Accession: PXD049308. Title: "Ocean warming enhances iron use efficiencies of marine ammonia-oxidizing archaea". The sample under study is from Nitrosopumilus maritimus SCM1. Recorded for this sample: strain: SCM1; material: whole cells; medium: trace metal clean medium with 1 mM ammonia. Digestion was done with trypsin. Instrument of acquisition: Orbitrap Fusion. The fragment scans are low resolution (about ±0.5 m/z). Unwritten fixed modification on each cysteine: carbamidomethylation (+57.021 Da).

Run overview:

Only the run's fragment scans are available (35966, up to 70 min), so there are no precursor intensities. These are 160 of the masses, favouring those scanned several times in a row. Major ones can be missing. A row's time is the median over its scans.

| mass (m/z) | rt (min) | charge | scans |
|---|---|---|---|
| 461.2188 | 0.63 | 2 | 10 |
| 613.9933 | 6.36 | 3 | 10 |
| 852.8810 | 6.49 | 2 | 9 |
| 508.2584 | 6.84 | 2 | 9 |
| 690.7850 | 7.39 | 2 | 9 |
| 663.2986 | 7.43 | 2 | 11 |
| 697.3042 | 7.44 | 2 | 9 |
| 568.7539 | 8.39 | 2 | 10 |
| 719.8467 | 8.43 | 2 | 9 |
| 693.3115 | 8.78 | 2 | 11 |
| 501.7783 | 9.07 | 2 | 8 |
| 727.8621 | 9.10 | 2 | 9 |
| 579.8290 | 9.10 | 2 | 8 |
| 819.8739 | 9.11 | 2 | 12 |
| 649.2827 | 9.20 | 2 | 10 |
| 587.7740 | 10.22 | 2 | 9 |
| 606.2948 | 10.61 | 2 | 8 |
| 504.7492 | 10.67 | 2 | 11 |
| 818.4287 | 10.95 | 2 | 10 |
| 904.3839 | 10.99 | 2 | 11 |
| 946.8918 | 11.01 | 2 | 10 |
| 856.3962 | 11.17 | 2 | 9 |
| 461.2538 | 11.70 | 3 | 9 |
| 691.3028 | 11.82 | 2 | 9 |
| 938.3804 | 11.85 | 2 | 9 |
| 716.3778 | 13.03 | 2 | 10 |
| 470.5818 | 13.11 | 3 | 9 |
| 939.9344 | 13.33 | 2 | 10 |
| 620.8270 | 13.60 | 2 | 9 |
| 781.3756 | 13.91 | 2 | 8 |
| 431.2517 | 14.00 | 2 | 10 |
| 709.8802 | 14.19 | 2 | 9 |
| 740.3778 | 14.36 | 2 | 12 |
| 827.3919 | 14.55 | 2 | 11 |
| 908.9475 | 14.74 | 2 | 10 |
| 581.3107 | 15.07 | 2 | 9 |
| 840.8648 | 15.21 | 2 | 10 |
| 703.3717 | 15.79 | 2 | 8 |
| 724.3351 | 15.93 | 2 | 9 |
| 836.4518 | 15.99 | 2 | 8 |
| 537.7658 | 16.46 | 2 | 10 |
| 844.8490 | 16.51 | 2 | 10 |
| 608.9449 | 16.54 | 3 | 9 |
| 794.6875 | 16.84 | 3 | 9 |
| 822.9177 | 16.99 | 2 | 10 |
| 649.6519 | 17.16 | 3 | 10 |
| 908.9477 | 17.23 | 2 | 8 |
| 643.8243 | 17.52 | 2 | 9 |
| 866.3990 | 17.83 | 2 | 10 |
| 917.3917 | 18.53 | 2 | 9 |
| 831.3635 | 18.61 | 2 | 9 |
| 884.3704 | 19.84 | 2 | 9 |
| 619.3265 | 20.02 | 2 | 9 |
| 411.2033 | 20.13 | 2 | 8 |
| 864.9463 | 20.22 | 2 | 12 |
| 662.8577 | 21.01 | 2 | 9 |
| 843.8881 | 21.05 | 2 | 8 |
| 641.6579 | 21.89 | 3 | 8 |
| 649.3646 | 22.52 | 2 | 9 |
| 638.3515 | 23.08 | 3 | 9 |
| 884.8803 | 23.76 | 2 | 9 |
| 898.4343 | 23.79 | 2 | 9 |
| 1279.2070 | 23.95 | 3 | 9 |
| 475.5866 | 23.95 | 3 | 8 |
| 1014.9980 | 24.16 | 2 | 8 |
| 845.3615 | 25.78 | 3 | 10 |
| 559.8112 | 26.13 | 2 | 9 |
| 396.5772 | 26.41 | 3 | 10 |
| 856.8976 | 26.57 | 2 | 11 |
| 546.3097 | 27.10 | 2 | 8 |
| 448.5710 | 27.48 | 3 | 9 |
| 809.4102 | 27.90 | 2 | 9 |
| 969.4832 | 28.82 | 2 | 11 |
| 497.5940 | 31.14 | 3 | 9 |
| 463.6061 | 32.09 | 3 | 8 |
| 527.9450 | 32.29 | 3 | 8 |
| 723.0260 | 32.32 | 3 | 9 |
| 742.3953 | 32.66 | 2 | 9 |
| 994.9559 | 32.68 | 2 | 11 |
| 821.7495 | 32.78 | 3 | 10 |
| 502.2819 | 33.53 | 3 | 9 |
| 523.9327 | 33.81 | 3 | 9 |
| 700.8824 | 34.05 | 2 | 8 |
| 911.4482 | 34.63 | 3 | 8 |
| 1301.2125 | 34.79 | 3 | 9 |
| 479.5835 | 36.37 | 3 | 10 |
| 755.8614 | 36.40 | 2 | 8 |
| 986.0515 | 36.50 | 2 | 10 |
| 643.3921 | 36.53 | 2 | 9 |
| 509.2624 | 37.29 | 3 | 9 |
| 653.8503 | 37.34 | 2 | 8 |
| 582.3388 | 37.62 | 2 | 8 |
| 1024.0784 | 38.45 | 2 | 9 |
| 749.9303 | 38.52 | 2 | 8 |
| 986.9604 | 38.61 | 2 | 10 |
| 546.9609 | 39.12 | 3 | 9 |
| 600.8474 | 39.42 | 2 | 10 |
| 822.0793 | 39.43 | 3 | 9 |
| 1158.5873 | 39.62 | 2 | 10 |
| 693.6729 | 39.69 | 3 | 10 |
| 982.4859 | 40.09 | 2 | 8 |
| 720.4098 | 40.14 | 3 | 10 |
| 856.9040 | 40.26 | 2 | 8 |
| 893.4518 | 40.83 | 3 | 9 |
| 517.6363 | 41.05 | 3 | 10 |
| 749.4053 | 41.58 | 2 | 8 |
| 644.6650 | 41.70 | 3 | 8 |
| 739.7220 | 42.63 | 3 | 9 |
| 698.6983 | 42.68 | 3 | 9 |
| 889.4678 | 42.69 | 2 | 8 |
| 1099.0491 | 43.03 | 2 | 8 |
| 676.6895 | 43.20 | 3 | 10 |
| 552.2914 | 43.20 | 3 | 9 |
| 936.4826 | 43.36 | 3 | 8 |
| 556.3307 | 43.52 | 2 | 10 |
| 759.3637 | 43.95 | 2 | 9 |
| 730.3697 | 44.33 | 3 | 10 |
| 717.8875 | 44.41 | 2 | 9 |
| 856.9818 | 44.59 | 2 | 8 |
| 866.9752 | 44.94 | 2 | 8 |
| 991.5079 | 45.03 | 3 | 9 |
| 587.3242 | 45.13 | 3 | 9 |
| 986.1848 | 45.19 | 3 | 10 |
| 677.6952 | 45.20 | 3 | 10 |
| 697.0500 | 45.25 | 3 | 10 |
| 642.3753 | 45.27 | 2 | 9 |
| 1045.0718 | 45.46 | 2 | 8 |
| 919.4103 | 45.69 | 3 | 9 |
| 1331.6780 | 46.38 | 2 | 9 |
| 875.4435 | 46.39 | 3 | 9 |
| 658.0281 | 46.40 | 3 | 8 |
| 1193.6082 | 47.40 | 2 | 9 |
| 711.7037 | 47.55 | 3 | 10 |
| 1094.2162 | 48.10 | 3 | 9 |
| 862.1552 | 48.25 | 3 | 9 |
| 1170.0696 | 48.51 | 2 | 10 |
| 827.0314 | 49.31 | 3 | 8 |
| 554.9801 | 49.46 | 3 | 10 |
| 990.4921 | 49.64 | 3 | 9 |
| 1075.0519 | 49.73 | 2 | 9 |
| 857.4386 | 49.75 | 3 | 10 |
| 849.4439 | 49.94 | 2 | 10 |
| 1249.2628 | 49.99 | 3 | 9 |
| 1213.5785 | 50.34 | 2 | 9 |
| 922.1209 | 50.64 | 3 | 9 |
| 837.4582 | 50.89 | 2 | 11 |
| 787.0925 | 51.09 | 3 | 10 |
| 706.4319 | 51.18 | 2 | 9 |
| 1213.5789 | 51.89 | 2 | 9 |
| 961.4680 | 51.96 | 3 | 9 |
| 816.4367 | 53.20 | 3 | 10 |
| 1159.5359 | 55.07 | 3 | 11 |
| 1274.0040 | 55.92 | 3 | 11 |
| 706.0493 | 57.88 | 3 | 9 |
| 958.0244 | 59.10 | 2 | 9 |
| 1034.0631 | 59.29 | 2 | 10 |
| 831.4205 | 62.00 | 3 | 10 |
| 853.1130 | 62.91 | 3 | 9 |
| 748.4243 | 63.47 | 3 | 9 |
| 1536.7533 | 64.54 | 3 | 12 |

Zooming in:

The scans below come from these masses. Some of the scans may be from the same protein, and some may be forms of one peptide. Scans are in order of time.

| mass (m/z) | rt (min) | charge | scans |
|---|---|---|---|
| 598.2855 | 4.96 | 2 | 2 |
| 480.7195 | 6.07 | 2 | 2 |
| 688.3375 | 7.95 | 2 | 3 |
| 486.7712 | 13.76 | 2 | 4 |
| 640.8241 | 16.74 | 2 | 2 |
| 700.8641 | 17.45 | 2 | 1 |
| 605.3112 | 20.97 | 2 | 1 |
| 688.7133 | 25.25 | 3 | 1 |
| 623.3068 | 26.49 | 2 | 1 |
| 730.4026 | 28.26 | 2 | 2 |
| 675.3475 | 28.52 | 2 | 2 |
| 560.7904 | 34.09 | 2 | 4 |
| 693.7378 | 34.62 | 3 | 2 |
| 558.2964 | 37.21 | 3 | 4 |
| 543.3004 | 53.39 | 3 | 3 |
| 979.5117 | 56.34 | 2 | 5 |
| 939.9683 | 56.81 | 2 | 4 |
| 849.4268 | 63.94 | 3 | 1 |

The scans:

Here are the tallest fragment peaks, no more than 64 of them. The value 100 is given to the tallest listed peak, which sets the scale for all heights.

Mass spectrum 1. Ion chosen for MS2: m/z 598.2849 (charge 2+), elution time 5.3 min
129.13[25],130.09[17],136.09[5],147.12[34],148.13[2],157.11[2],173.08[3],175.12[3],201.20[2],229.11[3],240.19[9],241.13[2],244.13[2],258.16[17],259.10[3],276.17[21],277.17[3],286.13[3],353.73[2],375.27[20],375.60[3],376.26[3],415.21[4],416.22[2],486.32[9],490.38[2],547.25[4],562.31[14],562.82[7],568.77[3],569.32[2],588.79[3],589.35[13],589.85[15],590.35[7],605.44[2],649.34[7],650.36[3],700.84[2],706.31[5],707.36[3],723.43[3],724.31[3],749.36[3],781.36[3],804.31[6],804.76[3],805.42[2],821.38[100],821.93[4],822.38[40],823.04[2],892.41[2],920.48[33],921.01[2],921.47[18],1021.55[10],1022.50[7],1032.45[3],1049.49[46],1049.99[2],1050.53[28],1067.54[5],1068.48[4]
Assignment: REEAYGDVEK, 0.99
Peak identities:
a1+ or y1-H2O+: 129.13
imm(Y): 136.09
y1+: 147.12
a2+ or y2-H2O+: 258.16
y2+: 276.17
b2+: 286.13
y3+: 375.27
b3+: 415.21
b4+: 486.32
y4+: 490.38
y5+: 547.25
prec-H2O++: 589.35
b5+: 649.34
b5+ isotope: 650.36
b6+: 706.31
b6+ isotope: 707.36
y7+: 781.36
b7-NH3+: 804.31
b7+: 821.38
b8+: 920.48
y9-H2O+ or a9+: 1021.55
b9-NH3+: 1032.45
b9+: 1049.49

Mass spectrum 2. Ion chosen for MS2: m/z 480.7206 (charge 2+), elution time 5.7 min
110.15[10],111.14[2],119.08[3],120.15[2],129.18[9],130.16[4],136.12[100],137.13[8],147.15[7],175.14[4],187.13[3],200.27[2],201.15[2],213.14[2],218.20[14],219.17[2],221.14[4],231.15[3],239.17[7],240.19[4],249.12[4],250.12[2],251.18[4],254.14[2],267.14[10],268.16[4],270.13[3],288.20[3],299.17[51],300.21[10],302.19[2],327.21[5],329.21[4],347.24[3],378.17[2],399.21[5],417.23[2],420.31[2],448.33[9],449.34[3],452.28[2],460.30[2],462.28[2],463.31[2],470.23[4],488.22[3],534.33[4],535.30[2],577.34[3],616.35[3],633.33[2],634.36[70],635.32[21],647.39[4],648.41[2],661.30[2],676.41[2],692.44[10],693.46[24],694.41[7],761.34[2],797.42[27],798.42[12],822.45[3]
Assignment: YYGETEAK, 0.99
Peak identities:
y1-H2O+: 129.18
y1+: 147.15
y2+: 218.20
a2+: 299.17
b2+: 327.21
y3-H2O+: 329.21
y3+: 347.24
y7++: 399.21
y4+: 448.33
y4+ isotope: 449.34
y5+: 577.34
y6-H2O+: 616.35
y6+: 634.36
y6+ isotope: 635.32
y7+: 797.42
y7+ isotope: 798.42

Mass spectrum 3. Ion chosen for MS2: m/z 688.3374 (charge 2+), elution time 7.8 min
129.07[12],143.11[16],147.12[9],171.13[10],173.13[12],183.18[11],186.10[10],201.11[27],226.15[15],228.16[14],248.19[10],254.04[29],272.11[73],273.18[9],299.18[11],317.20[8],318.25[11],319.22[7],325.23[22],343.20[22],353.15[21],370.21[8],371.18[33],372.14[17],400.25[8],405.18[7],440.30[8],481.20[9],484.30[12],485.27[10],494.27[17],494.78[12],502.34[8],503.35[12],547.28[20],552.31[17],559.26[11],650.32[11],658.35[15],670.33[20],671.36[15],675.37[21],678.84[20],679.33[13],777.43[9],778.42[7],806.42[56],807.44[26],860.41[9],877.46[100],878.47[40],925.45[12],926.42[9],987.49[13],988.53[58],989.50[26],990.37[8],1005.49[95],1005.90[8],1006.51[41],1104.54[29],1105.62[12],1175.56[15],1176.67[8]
Assignment: EAAVQAMQNNATK, 0.99
Peak identities:
y1-H2O+: 129.07
y1+: 147.12
a2+: 173.13
b2-H2O+: 183.18
b2+: 201.11
y2+: 248.19
b3-H2O+: 254.04
b3+: 272.11
y3+: 319.22
a4+: 343.20
b4-H2O+: 353.15
b4+: 371.18
b5-H2O+: 481.20
y9++: 503.35
y5+: 547.28
b6-H2O+: 552.31
y6-NH3+: 658.35
y6+: 675.37
prec-H2O++: 679.33
y7+: 806.42
y7+ isotope: 807.44
y8-NH3+: 860.41
y8+: 877.46
y8+ isotope: 878.47
b9-H2O+: 925.45
y9-H2O+: 987.49
y9+: 1005.49
y10+: 1104.54
y10+ isotope: 1105.62
y11+: 1175.56
y11+ isotope: 1176.67

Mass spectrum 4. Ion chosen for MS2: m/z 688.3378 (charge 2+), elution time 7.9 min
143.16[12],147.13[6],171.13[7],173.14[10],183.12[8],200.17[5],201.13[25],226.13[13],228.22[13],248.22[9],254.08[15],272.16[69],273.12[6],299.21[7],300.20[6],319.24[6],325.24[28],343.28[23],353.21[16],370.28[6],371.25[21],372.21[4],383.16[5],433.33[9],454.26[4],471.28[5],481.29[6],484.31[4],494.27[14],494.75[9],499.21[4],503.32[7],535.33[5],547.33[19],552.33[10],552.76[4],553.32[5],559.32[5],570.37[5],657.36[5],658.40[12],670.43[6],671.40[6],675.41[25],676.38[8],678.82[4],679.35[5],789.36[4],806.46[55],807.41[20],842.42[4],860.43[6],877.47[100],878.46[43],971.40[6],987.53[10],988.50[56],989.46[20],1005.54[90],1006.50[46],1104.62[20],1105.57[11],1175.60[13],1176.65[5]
The same precursor as scan 3 and at about the same time. Shared peaks include that scan's y5+, y6+, y7+, y8+, y9+, y9++, y10+ and y11+.
Assignment: EAAVQAMQNNATK, 0.99
Peak identities:
y1+: 147.13
a2+: 173.14
b2-H2O+: 183.12
b2+: 201.13
y2+: 248.22
b3-H2O+: 254.08
b3+: 272.16
y3+: 319.24
a4+: 343.28
b4-H2O+: 353.21
b4+: 371.25
b4+ isotope: 372.21
y4+: 433.33
a5+: 471.28
b5-H2O+: 481.29
y9-H2O++: 494.27
b5+: 499.21
y9++: 503.32
y5+: 547.33
b6-H2O+: 552.33
y10++: 552.76
b6+: 570.37
y6-H2O+: 657.36
y6-NH3+: 658.40
y6+: 675.41
y6+ isotope: 676.38
prec-H2O++: 679.35
y7-NH3+: 789.36
y7+: 806.46
y7+ isotope: 807.41
y8-NH3+: 860.43
y8+: 877.47
y8+ isotope: 878.46
y9-H2O+: 987.53
y9-NH3+: 988.50
y9-NH3+ isotope: 989.46
y9+: 1005.54
y9+ isotope: 1006.50
y10+: 1104.62
y10+ isotope: 1105.57
y11+: 1175.60
y11+ isotope: 1176.65

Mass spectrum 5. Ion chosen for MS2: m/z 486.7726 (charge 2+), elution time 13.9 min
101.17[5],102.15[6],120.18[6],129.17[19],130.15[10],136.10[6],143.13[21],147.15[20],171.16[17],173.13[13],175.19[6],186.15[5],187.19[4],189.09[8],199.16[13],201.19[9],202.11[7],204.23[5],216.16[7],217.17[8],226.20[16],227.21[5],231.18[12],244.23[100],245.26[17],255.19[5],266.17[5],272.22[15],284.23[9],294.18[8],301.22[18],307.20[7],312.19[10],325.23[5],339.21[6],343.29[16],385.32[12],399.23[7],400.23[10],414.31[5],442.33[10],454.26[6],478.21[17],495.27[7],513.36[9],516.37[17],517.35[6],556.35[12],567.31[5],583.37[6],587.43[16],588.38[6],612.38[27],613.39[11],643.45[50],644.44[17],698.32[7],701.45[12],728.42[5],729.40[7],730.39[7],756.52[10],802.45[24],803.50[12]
Assignment: ESISNVVPK, 0.99
Peak identities:
a1+: 102.15
y1-H2O+: 129.17
y1+: 147.15
a2+: 189.09
b2-H2O+: 199.16
b2+: 217.17
y2-H2O+: 226.20
y2+: 244.23
b3-H2O+: 312.19
y3-H2O+: 325.23
y3+: 343.29
b4-H2O+: 399.23
y4+: 442.33
b5-H2O+: 513.36
y5+: 556.35
b6-H2O+: 612.38
b6-H2O+ isotope: 613.39
y6+: 643.45
y6+ isotope: 644.44
a7+: 701.45
b7+: 729.40
y7+: 756.52

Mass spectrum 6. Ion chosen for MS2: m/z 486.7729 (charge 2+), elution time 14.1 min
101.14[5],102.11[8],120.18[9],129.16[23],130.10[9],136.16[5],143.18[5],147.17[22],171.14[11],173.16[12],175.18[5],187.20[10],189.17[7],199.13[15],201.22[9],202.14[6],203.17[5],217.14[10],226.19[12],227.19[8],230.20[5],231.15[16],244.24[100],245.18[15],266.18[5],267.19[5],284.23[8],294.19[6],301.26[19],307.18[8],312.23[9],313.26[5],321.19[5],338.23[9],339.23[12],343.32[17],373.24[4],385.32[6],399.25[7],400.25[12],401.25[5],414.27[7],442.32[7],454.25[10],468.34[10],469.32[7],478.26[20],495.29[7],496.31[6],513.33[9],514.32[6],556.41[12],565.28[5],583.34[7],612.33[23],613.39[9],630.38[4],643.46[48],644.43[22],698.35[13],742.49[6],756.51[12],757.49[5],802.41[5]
The same precursor as scan 5 and at about the same time. The peaks in common include scan 5's b2+, y1+, y2+, y3+, y4+, y5+, y6+ and y7+.
Assignment: ESISNVVPK, 0.99
Peak identities:
a1+: 102.11
y1-H2O+: 129.16
y1+: 147.17
a2+: 189.17
b2-H2O+: 199.13
b2+: 217.14
y2-H2O+: 226.19
y2+: 244.24
b3-H2O+: 312.23
y3+: 343.32
b4-H2O+: 399.25
y4+: 442.32
b5-H2O+: 513.33
y5+: 556.41
b6-H2O+: 612.33
b6-H2O+ isotope: 613.39
b6+: 630.38
y6+: 643.46
y6+ isotope: 644.43
y7+: 756.51
y7+ isotope: 757.49

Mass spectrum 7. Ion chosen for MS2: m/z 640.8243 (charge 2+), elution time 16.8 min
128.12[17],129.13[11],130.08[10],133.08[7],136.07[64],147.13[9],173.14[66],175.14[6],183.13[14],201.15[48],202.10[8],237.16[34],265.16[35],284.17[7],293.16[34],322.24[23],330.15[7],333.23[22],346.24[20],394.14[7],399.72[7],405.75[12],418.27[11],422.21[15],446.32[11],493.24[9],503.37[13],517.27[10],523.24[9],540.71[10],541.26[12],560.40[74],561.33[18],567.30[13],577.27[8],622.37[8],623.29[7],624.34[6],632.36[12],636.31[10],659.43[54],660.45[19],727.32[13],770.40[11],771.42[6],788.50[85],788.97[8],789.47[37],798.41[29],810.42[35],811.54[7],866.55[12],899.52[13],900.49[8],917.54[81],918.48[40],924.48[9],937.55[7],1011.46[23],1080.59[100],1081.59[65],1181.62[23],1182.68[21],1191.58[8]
Assignment: VTYEEVGGLGEK, 0.99
Peak identities:
imm(Y): 136.07
y1+: 147.13
a2+: 173.14
b2-H2O+: 183.13
b2+: 201.15
y7++: 330.15
y3+: 333.23
b3-H2O+: 346.24
y4+: 446.32
b4+: 493.24
y5+: 503.37
y6+: 560.40
y6+ isotope: 561.33
b5+: 622.37
y7+: 659.43
y7+ isotope: 660.45
y8+: 788.50
y9-H2O+: 899.52
y9+: 917.54
y9+ isotope: 918.48
y10+: 1080.59
y10+ isotope: 1081.59
y11+: 1181.62
y11+ isotope: 1182.68

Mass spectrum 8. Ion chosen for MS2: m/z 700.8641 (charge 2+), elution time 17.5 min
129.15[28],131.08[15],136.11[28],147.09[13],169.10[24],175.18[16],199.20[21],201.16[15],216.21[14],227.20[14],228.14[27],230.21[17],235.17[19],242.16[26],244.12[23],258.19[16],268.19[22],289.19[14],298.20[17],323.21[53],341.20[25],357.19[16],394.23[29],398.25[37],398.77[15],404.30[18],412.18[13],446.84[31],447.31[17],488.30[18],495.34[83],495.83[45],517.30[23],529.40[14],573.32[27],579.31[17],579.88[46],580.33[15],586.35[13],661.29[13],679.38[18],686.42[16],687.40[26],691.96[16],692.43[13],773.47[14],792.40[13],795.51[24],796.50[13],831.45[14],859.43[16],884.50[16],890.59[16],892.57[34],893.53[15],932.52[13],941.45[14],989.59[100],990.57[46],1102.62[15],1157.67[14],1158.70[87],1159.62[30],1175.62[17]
Assignment: EEPLQMRIGEAK, 0.25
Peak identities:
y1-H2O+: 129.15
y1+: 147.09
y2-NH3+: 201.16
y4+: 404.30
y5+: 517.30
b5-H2O+: 579.31
prec-H2O++: 691.96
b7+: 884.50
y8+: 932.52

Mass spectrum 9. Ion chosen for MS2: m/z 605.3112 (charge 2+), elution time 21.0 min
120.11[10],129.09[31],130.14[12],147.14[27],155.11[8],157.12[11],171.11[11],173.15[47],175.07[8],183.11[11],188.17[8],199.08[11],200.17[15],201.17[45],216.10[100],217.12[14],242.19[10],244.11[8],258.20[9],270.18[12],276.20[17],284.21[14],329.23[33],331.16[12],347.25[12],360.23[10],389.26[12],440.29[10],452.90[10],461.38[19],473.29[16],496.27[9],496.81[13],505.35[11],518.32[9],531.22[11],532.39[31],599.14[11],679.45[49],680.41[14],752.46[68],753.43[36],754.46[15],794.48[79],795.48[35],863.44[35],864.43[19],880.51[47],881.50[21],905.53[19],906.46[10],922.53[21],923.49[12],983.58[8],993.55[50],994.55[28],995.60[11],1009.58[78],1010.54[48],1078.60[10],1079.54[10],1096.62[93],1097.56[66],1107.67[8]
Assignment: ISSQDFANSLK, 0.99
Peak identities:
imm(F): 120.11
y1-H2O+: 129.09
y1+: 147.14
a2+: 173.15
b2-H2O+: 183.11
b2+: 201.17
y2-H2O+: 242.19
b3-H2O+: 270.18
y3+: 347.25
y4+: 461.38
y9++: 505.35
b5+: 531.22
y5+: 532.39
y6+: 679.45
y6+ isotope: 680.41
y7+: 794.48
y7+ isotope: 795.48
b8+: 863.44
b8+ isotope: 864.43
y8-NH3+: 905.53
y8-NH3+ isotope: 906.46
y8+: 922.53
y8+ isotope: 923.49
y9+: 1009.58
y9+ isotope: 1010.54
y10-H2O+: 1078.60
y10-NH3+: 1079.54
y10+: 1096.62
y10+ isotope: 1097.56

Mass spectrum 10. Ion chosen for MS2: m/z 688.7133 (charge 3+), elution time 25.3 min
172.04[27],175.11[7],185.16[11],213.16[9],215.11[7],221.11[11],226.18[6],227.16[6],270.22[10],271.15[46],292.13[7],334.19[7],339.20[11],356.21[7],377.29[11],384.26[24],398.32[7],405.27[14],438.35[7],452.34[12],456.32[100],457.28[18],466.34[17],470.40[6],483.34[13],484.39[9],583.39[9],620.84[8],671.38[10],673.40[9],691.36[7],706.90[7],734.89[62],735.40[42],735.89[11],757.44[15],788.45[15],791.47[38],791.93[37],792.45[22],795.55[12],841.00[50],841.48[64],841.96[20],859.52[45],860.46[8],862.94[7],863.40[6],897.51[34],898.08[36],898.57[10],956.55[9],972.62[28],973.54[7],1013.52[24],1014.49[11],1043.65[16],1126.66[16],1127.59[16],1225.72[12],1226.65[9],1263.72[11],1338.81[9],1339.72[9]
Assignment: GNVIVLGATNRPDSVDPALR, 0.90
Peak identities:
b2+: 172.04
y1+: 175.11
y2-H2O+: 270.22
b3+: 271.15
a4+: 356.21
b4+: 384.26
y4-H2O+: 438.35
y4+: 456.32
y4+ isotope: 457.28
b5-NH3+: 466.34
b10++: 470.40
b5+: 483.34
y14++: 734.89
y7+: 757.44
y15++: 791.47
y16++: 841.00
y17++: 897.51

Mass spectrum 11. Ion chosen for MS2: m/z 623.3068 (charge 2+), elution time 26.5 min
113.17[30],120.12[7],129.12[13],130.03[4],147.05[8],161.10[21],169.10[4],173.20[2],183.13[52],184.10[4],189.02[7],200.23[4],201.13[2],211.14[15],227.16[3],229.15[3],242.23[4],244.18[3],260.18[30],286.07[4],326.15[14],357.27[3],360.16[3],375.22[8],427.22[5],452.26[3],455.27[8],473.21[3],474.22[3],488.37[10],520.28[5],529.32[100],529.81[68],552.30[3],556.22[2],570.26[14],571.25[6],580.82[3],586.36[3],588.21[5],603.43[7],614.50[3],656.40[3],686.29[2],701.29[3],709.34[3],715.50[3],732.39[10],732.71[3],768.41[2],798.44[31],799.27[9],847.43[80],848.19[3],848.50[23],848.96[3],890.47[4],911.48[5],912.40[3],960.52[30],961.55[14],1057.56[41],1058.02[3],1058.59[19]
Assignment: GMPIDEDIDLK, 0.99
Peak identities:
y1-H2O+: 129.12
y1+: 147.05
a2+: 161.10
b2+: 189.02
y2-H2O+: 242.23
y2+: 260.18
b3+: 286.07
y3-H2O+: 357.27
y3+: 375.22
y4+: 488.37
y9++: 529.32
y5-NH3+: 586.36
y5+: 603.43
y6+: 732.39
y7+: 847.43
y8+: 960.52
y8+ isotope: 961.55
y9+: 1057.56

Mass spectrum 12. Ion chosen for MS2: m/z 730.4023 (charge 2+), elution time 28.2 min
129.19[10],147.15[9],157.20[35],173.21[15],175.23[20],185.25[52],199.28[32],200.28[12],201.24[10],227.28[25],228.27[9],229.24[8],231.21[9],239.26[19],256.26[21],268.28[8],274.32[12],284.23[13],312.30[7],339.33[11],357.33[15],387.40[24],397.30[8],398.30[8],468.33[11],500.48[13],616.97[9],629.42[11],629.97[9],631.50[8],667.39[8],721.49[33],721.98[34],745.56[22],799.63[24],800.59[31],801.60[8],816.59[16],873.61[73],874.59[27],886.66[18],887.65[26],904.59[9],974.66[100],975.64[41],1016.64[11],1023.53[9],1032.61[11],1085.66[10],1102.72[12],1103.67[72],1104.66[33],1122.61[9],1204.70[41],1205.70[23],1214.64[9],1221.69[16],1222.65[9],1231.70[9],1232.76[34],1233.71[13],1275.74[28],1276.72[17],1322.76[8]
Assignment: ALATETGANMILVR, 0.99
Peak identities:
a2+: 157.20
y1+: 175.23
b2+: 185.25
b3-NH3+: 239.26
b3+: 256.26
y2+: 274.32
b4-H2O+: 339.33
b4+: 357.33
y3+: 387.40
b5-H2O+: 468.33
y4+: 500.48
y5+: 631.50
prec-H2O++: 721.49
y6+: 745.56
y7+: 816.59
y8+: 873.61
y8+ isotope: 874.59
y9+: 974.66
y9+ isotope: 975.64
y10-H2O+: 1085.66
y10+: 1103.67
y10+ isotope: 1104.66
y11+: 1204.70
y11+ isotope: 1205.70
y12+: 1275.74
y12+ isotope: 1276.72

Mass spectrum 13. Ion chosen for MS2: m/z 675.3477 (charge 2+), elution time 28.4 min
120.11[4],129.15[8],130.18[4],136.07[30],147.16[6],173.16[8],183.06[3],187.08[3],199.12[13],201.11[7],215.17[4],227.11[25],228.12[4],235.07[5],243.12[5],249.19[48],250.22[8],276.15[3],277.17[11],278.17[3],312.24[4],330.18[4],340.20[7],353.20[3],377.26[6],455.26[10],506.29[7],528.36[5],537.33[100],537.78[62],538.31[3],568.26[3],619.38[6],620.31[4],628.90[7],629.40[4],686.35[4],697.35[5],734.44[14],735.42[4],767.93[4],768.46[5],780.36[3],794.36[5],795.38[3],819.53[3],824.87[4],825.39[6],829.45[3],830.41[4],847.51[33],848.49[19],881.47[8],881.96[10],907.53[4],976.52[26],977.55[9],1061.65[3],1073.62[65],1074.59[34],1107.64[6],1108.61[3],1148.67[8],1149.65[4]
Assignment: YLPEIDLETEK, 0.99
Peak identities:
y1-H2O+: 129.15
y1+: 147.16
a2+: 249.19
y2+: 276.15
b2+: 277.17
y3+: 377.26
y4+: 506.29
y9++: 537.33
y5+: 619.38
y6+: 734.44
y6+ isotope: 735.42
y7-H2O+: 829.45
y7-NH3+: 830.41
y7+: 847.51
y7+ isotope: 848.49
y8+: 976.52
y8+ isotope: 977.55
y9+: 1073.62

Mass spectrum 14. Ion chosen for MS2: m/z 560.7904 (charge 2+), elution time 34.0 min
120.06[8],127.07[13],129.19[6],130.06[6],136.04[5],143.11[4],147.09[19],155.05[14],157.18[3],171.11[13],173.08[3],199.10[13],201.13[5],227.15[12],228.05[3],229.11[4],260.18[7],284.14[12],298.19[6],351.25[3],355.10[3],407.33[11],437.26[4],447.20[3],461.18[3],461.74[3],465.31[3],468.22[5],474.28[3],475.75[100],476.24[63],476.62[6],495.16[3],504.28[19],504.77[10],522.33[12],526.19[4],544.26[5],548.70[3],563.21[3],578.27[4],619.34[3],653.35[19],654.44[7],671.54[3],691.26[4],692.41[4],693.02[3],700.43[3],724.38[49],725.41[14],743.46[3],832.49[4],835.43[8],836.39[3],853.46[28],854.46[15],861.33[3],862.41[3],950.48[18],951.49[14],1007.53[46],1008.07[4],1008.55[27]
Assignment: IGPEAMDFLK, 0.99
Peak identities:
imm(F): 120.06
y1-H2O+: 129.19
a2+: 143.11
y1+: 147.09
b2+: 171.11
y2+: 260.18
y3+: 407.33
b5+: 468.22
y8++: 475.75
y4-H2O+ or y9++: 504.28
y4+: 522.33
y5+: 653.35
y5+ isotope: 654.44
y6+: 724.38
y6+ isotope: 725.41
y7-H2O+: 835.43
y7+: 853.46
y7+ isotope: 854.46
b8+: 861.33
y8+: 950.48
y9+: 1007.53

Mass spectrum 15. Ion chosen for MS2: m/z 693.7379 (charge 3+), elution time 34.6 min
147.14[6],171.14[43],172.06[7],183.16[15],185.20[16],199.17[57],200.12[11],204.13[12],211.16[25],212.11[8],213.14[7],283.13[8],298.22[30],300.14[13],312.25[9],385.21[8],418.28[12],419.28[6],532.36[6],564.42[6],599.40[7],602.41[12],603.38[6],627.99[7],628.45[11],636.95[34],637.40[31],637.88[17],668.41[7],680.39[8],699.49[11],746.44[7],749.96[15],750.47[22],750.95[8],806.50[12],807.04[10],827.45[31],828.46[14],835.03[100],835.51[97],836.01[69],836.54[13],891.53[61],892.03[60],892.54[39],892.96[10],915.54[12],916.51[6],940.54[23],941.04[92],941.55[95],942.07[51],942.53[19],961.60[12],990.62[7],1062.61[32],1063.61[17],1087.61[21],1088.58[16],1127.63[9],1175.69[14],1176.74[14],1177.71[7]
Assignment: VVVIGITNRPDVVDNSLLR, 0.99
Peak identities:
a2+: 171.14
b2+: 199.17
b3+: 298.22
y5+: 602.41
y5+ isotope: 603.38
y17+++: 627.99
y12++: 699.49
y13++: 749.96
y14++: 806.50
y15++: 835.03
y16++: 891.53
y8+: 915.54
y8+ isotope: 916.51
y17++: 941.04
y18++: 990.62
y10+: 1127.63

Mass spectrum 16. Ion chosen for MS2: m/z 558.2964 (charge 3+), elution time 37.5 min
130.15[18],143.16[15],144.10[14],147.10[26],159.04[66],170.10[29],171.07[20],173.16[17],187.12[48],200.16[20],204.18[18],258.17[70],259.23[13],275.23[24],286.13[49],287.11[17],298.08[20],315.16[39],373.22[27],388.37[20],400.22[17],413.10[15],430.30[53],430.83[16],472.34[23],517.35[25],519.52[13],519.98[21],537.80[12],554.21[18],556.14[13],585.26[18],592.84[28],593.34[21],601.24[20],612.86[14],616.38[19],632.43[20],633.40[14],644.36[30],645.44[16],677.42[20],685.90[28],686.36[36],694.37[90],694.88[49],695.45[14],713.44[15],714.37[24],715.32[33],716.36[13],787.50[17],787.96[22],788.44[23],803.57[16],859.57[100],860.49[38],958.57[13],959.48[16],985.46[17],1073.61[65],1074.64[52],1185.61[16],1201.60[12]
Assignment: VWWQDVGGLDEIKK, 0.99
Peak identities:
y1-NH3+: 130.15
y1+: 147.10
imm(W): 159.04
a2+: 258.17
y2+: 275.23
b2+: 286.13
y6++: 373.22
y3+: 388.37
y8++: 430.30
b3+: 472.34
y4+: 517.35
y11++: 601.24
y5+: 632.43
y12++: 694.37
b5+: 715.32
b5+ isotope: 716.36
y13++: 787.50
y8+: 859.57
y8+ isotope: 860.49
y9+: 958.57
y10+: 1073.61
y10+ isotope: 1074.64
y11+: 1201.60

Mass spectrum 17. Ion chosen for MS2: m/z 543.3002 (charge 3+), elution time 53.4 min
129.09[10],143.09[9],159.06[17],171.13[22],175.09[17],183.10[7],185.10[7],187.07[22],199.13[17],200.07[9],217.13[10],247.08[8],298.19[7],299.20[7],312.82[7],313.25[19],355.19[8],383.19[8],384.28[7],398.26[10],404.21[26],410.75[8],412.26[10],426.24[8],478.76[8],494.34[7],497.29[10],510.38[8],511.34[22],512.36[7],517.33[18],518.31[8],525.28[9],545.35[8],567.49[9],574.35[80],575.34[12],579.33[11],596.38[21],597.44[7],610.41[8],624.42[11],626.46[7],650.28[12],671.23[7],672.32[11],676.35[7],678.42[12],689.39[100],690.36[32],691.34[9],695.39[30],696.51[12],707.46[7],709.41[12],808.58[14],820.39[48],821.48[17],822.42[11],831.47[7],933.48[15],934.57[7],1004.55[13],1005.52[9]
Assignment: VVAQLLALMDGLNDR, 0.99
Peak identities:
a2+: 171.13
y1+: 175.09
b2+: 199.13
b4+: 398.26
y3+: 404.21
y7++: 410.75
b5+: 511.34
b5+ isotope: 512.36
y4+: 517.33
y4+ isotope: 518.31
y5+: 574.35
y5+ isotope: 575.34
b6+: 624.42
y6-NH3+: 672.32
y6+: 689.39
y6+ isotope: 690.36
b7+: 695.39
b7+ isotope: 696.51
b8+: 808.58
y7+: 820.39
y7+ isotope: 821.48
y8+: 933.48
y8+ isotope: 934.57
y9+: 1004.55
y9+ isotope: 1005.52

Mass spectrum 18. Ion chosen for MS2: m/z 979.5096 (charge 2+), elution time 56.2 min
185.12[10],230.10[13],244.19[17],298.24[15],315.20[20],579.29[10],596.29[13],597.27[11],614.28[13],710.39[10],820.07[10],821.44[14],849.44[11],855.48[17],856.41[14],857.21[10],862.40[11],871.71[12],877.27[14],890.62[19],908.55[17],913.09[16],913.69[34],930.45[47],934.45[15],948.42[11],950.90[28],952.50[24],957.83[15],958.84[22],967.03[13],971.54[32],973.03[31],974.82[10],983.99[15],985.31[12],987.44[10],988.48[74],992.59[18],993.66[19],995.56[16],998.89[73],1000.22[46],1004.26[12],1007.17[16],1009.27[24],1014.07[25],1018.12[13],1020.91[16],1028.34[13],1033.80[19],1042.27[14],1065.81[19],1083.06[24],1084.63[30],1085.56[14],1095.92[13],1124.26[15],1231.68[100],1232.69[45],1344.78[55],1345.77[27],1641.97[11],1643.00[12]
Assignment: DNSPSIIFIDEIDAIAPK, 0.99
Peak identities:
b2+: 230.10
y2+: 244.19
y3-NH3+: 298.24
y3+: 315.20
b6-H2O+: 596.29
b6+ or y6+: 614.28
b7-NH3+ or y7-NH3+: 710.39
y15++: 821.44
y9+: 971.54
b9+: 987.44
y10+: 1084.63
y11+: 1231.68
y11+ isotope: 1232.69
y12+: 1344.78
y12+ isotope: 1345.77
y15+: 1641.97
y15+ isotope: 1643.00

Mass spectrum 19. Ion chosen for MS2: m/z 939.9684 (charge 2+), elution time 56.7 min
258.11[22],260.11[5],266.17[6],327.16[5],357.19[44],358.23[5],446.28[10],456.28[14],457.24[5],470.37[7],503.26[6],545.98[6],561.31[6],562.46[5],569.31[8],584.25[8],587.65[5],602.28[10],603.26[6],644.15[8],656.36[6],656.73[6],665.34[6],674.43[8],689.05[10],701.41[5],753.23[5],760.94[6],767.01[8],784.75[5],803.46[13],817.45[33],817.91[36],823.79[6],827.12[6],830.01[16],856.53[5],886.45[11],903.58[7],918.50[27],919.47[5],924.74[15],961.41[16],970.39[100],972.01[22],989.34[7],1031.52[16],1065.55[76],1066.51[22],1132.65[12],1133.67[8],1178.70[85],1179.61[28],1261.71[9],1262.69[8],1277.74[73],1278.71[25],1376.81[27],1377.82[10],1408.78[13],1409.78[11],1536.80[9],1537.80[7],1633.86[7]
Assignment: ASSPCVVIFDELDSLAR, 0.99
Peak identities:
y4+: 446.28
b5+: 503.26
y5+: 561.31
b6-H2O+: 584.25
b6+: 602.28
y6-H2O+: 656.36
y6+: 674.43
y12++: 689.05
b7+: 701.41
y7+: 803.46
y14++: 817.91
y8+: 918.50
y8+ isotope: 919.47
b9+: 961.41
y9+: 1065.55
y9+ isotope: 1066.51
y10+: 1178.70
y10+ isotope: 1179.61
y11+: 1277.74
y11+ isotope: 1278.71
y12+: 1376.81
y12+ isotope: 1377.82
y13+: 1536.80
y13+ isotope: 1537.80

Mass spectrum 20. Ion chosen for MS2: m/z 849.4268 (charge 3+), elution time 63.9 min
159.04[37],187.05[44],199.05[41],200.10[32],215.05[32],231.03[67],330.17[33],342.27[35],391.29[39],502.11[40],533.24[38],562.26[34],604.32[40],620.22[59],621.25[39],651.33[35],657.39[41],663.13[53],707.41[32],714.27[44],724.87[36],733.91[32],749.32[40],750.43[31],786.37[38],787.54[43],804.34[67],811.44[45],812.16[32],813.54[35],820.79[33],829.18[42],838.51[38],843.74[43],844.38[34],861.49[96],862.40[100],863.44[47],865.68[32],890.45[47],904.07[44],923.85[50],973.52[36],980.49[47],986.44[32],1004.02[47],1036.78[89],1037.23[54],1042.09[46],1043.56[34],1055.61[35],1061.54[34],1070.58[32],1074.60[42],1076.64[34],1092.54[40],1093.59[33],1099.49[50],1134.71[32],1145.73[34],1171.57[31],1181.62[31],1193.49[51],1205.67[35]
Assignment: SGEGGVGENILSQLLTEIEDGVSSR, 0.90
Peak identities:
y6+: 620.22
y7+: 749.32
prec-H2O+++: 843.74
y8+: 862.40
y8+ isotope: 863.44
y10+: 1092.54
y10+ isotope: 1093.59
b22++: 1099.49
y11+: 1205.67

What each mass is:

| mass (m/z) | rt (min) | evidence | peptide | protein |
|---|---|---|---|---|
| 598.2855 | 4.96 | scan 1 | REEAYGDVEK | AAA family ATPase, CDC48 subfamily (A9A5W4) |
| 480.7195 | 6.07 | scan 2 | YYGETEAK | AAA family ATPase, CDC48 subfamily (A9A5W4) |
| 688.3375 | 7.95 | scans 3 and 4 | EAAVQAMQNNATK | AAA family ATPase, CDC48 subfamily (A9A5W4) |
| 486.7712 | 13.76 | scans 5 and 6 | ESISNVVPK | AAA family ATPase, CDC48 subfamily (A9A5W4) |
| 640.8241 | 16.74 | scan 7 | VTYEEVGGLGEK | AAA family ATPase, CDC48 subfamily (A9A5W4) |
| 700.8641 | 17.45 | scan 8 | EEPLQMRIGEAK (only a guess) | AAA family ATPase, CDC48 subfamily (A9A5W4), if the peptide is right |
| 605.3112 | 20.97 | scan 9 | ISSQDFANSLK | AAA family ATPase, CDC48 subfamily (A9A5W4) |
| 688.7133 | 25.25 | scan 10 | GNVIVLGATNRPDSVDPALR | AAA family ATPase, CDC48 subfamily (A9A5W4) |
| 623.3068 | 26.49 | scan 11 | GMPIDEDIDLK | AAA family ATPase, CDC48 subfamily (A9A5W4) |
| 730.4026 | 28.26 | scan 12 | ALATETGANMILVR | AAA family ATPase, CDC48 subfamily (A9A5W4) |
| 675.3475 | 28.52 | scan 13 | YLPEIDLETEK | AAA family ATPase, CDC48 subfamily (A9A5W4) |
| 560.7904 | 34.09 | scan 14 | IGPEAMDFLK | AAA family ATPase, CDC48 subfamily (A9A5W4) |
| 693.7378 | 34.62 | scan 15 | VVVIGITNRPDVVDNSLLR | AAA family ATPase, CDC48 subfamily (A9A5W4) |
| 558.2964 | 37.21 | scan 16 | VWWQDVGGLDEIKK | AAA family ATPase, CDC48 subfamily (A9A5W4) |
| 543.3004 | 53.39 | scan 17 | VVAQLLALMDGLNDR | AAA family ATPase, CDC48 subfamily (A9A5W4) |
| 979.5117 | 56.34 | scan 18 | DNSPSIIFIDEIDAIAPK | AAA family ATPase, CDC48 subfamily (A9A5W4) |
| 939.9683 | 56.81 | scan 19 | ASSPCVVIFDELDSLAR | AAA family ATPase, CDC48 subfamily (A9A5W4) |
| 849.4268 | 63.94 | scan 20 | SGEGGVGENILSQLLTEIEDGVSSR | AAA family ATPase, CDC48 subfamily (A9A5W4) |

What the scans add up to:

- Scans 1, 2, 3, 4, 5, 6, 7, 9, 10, 11, 12, 13, 14, 15, 16, 17, 18, 19 and 20: 17 peptides of AAA family ATPase, CDC48 subfamily (Nmar_1223, A9A5W4). These scans cover residues 26-35, 176-187, 253-260, 270-297, 299-333, 362-372, 401-411, 449-462, 505-518, 543-559, 562-605, 663-686 and 705-713 of its 721 residues. Scan 8 may belong here too.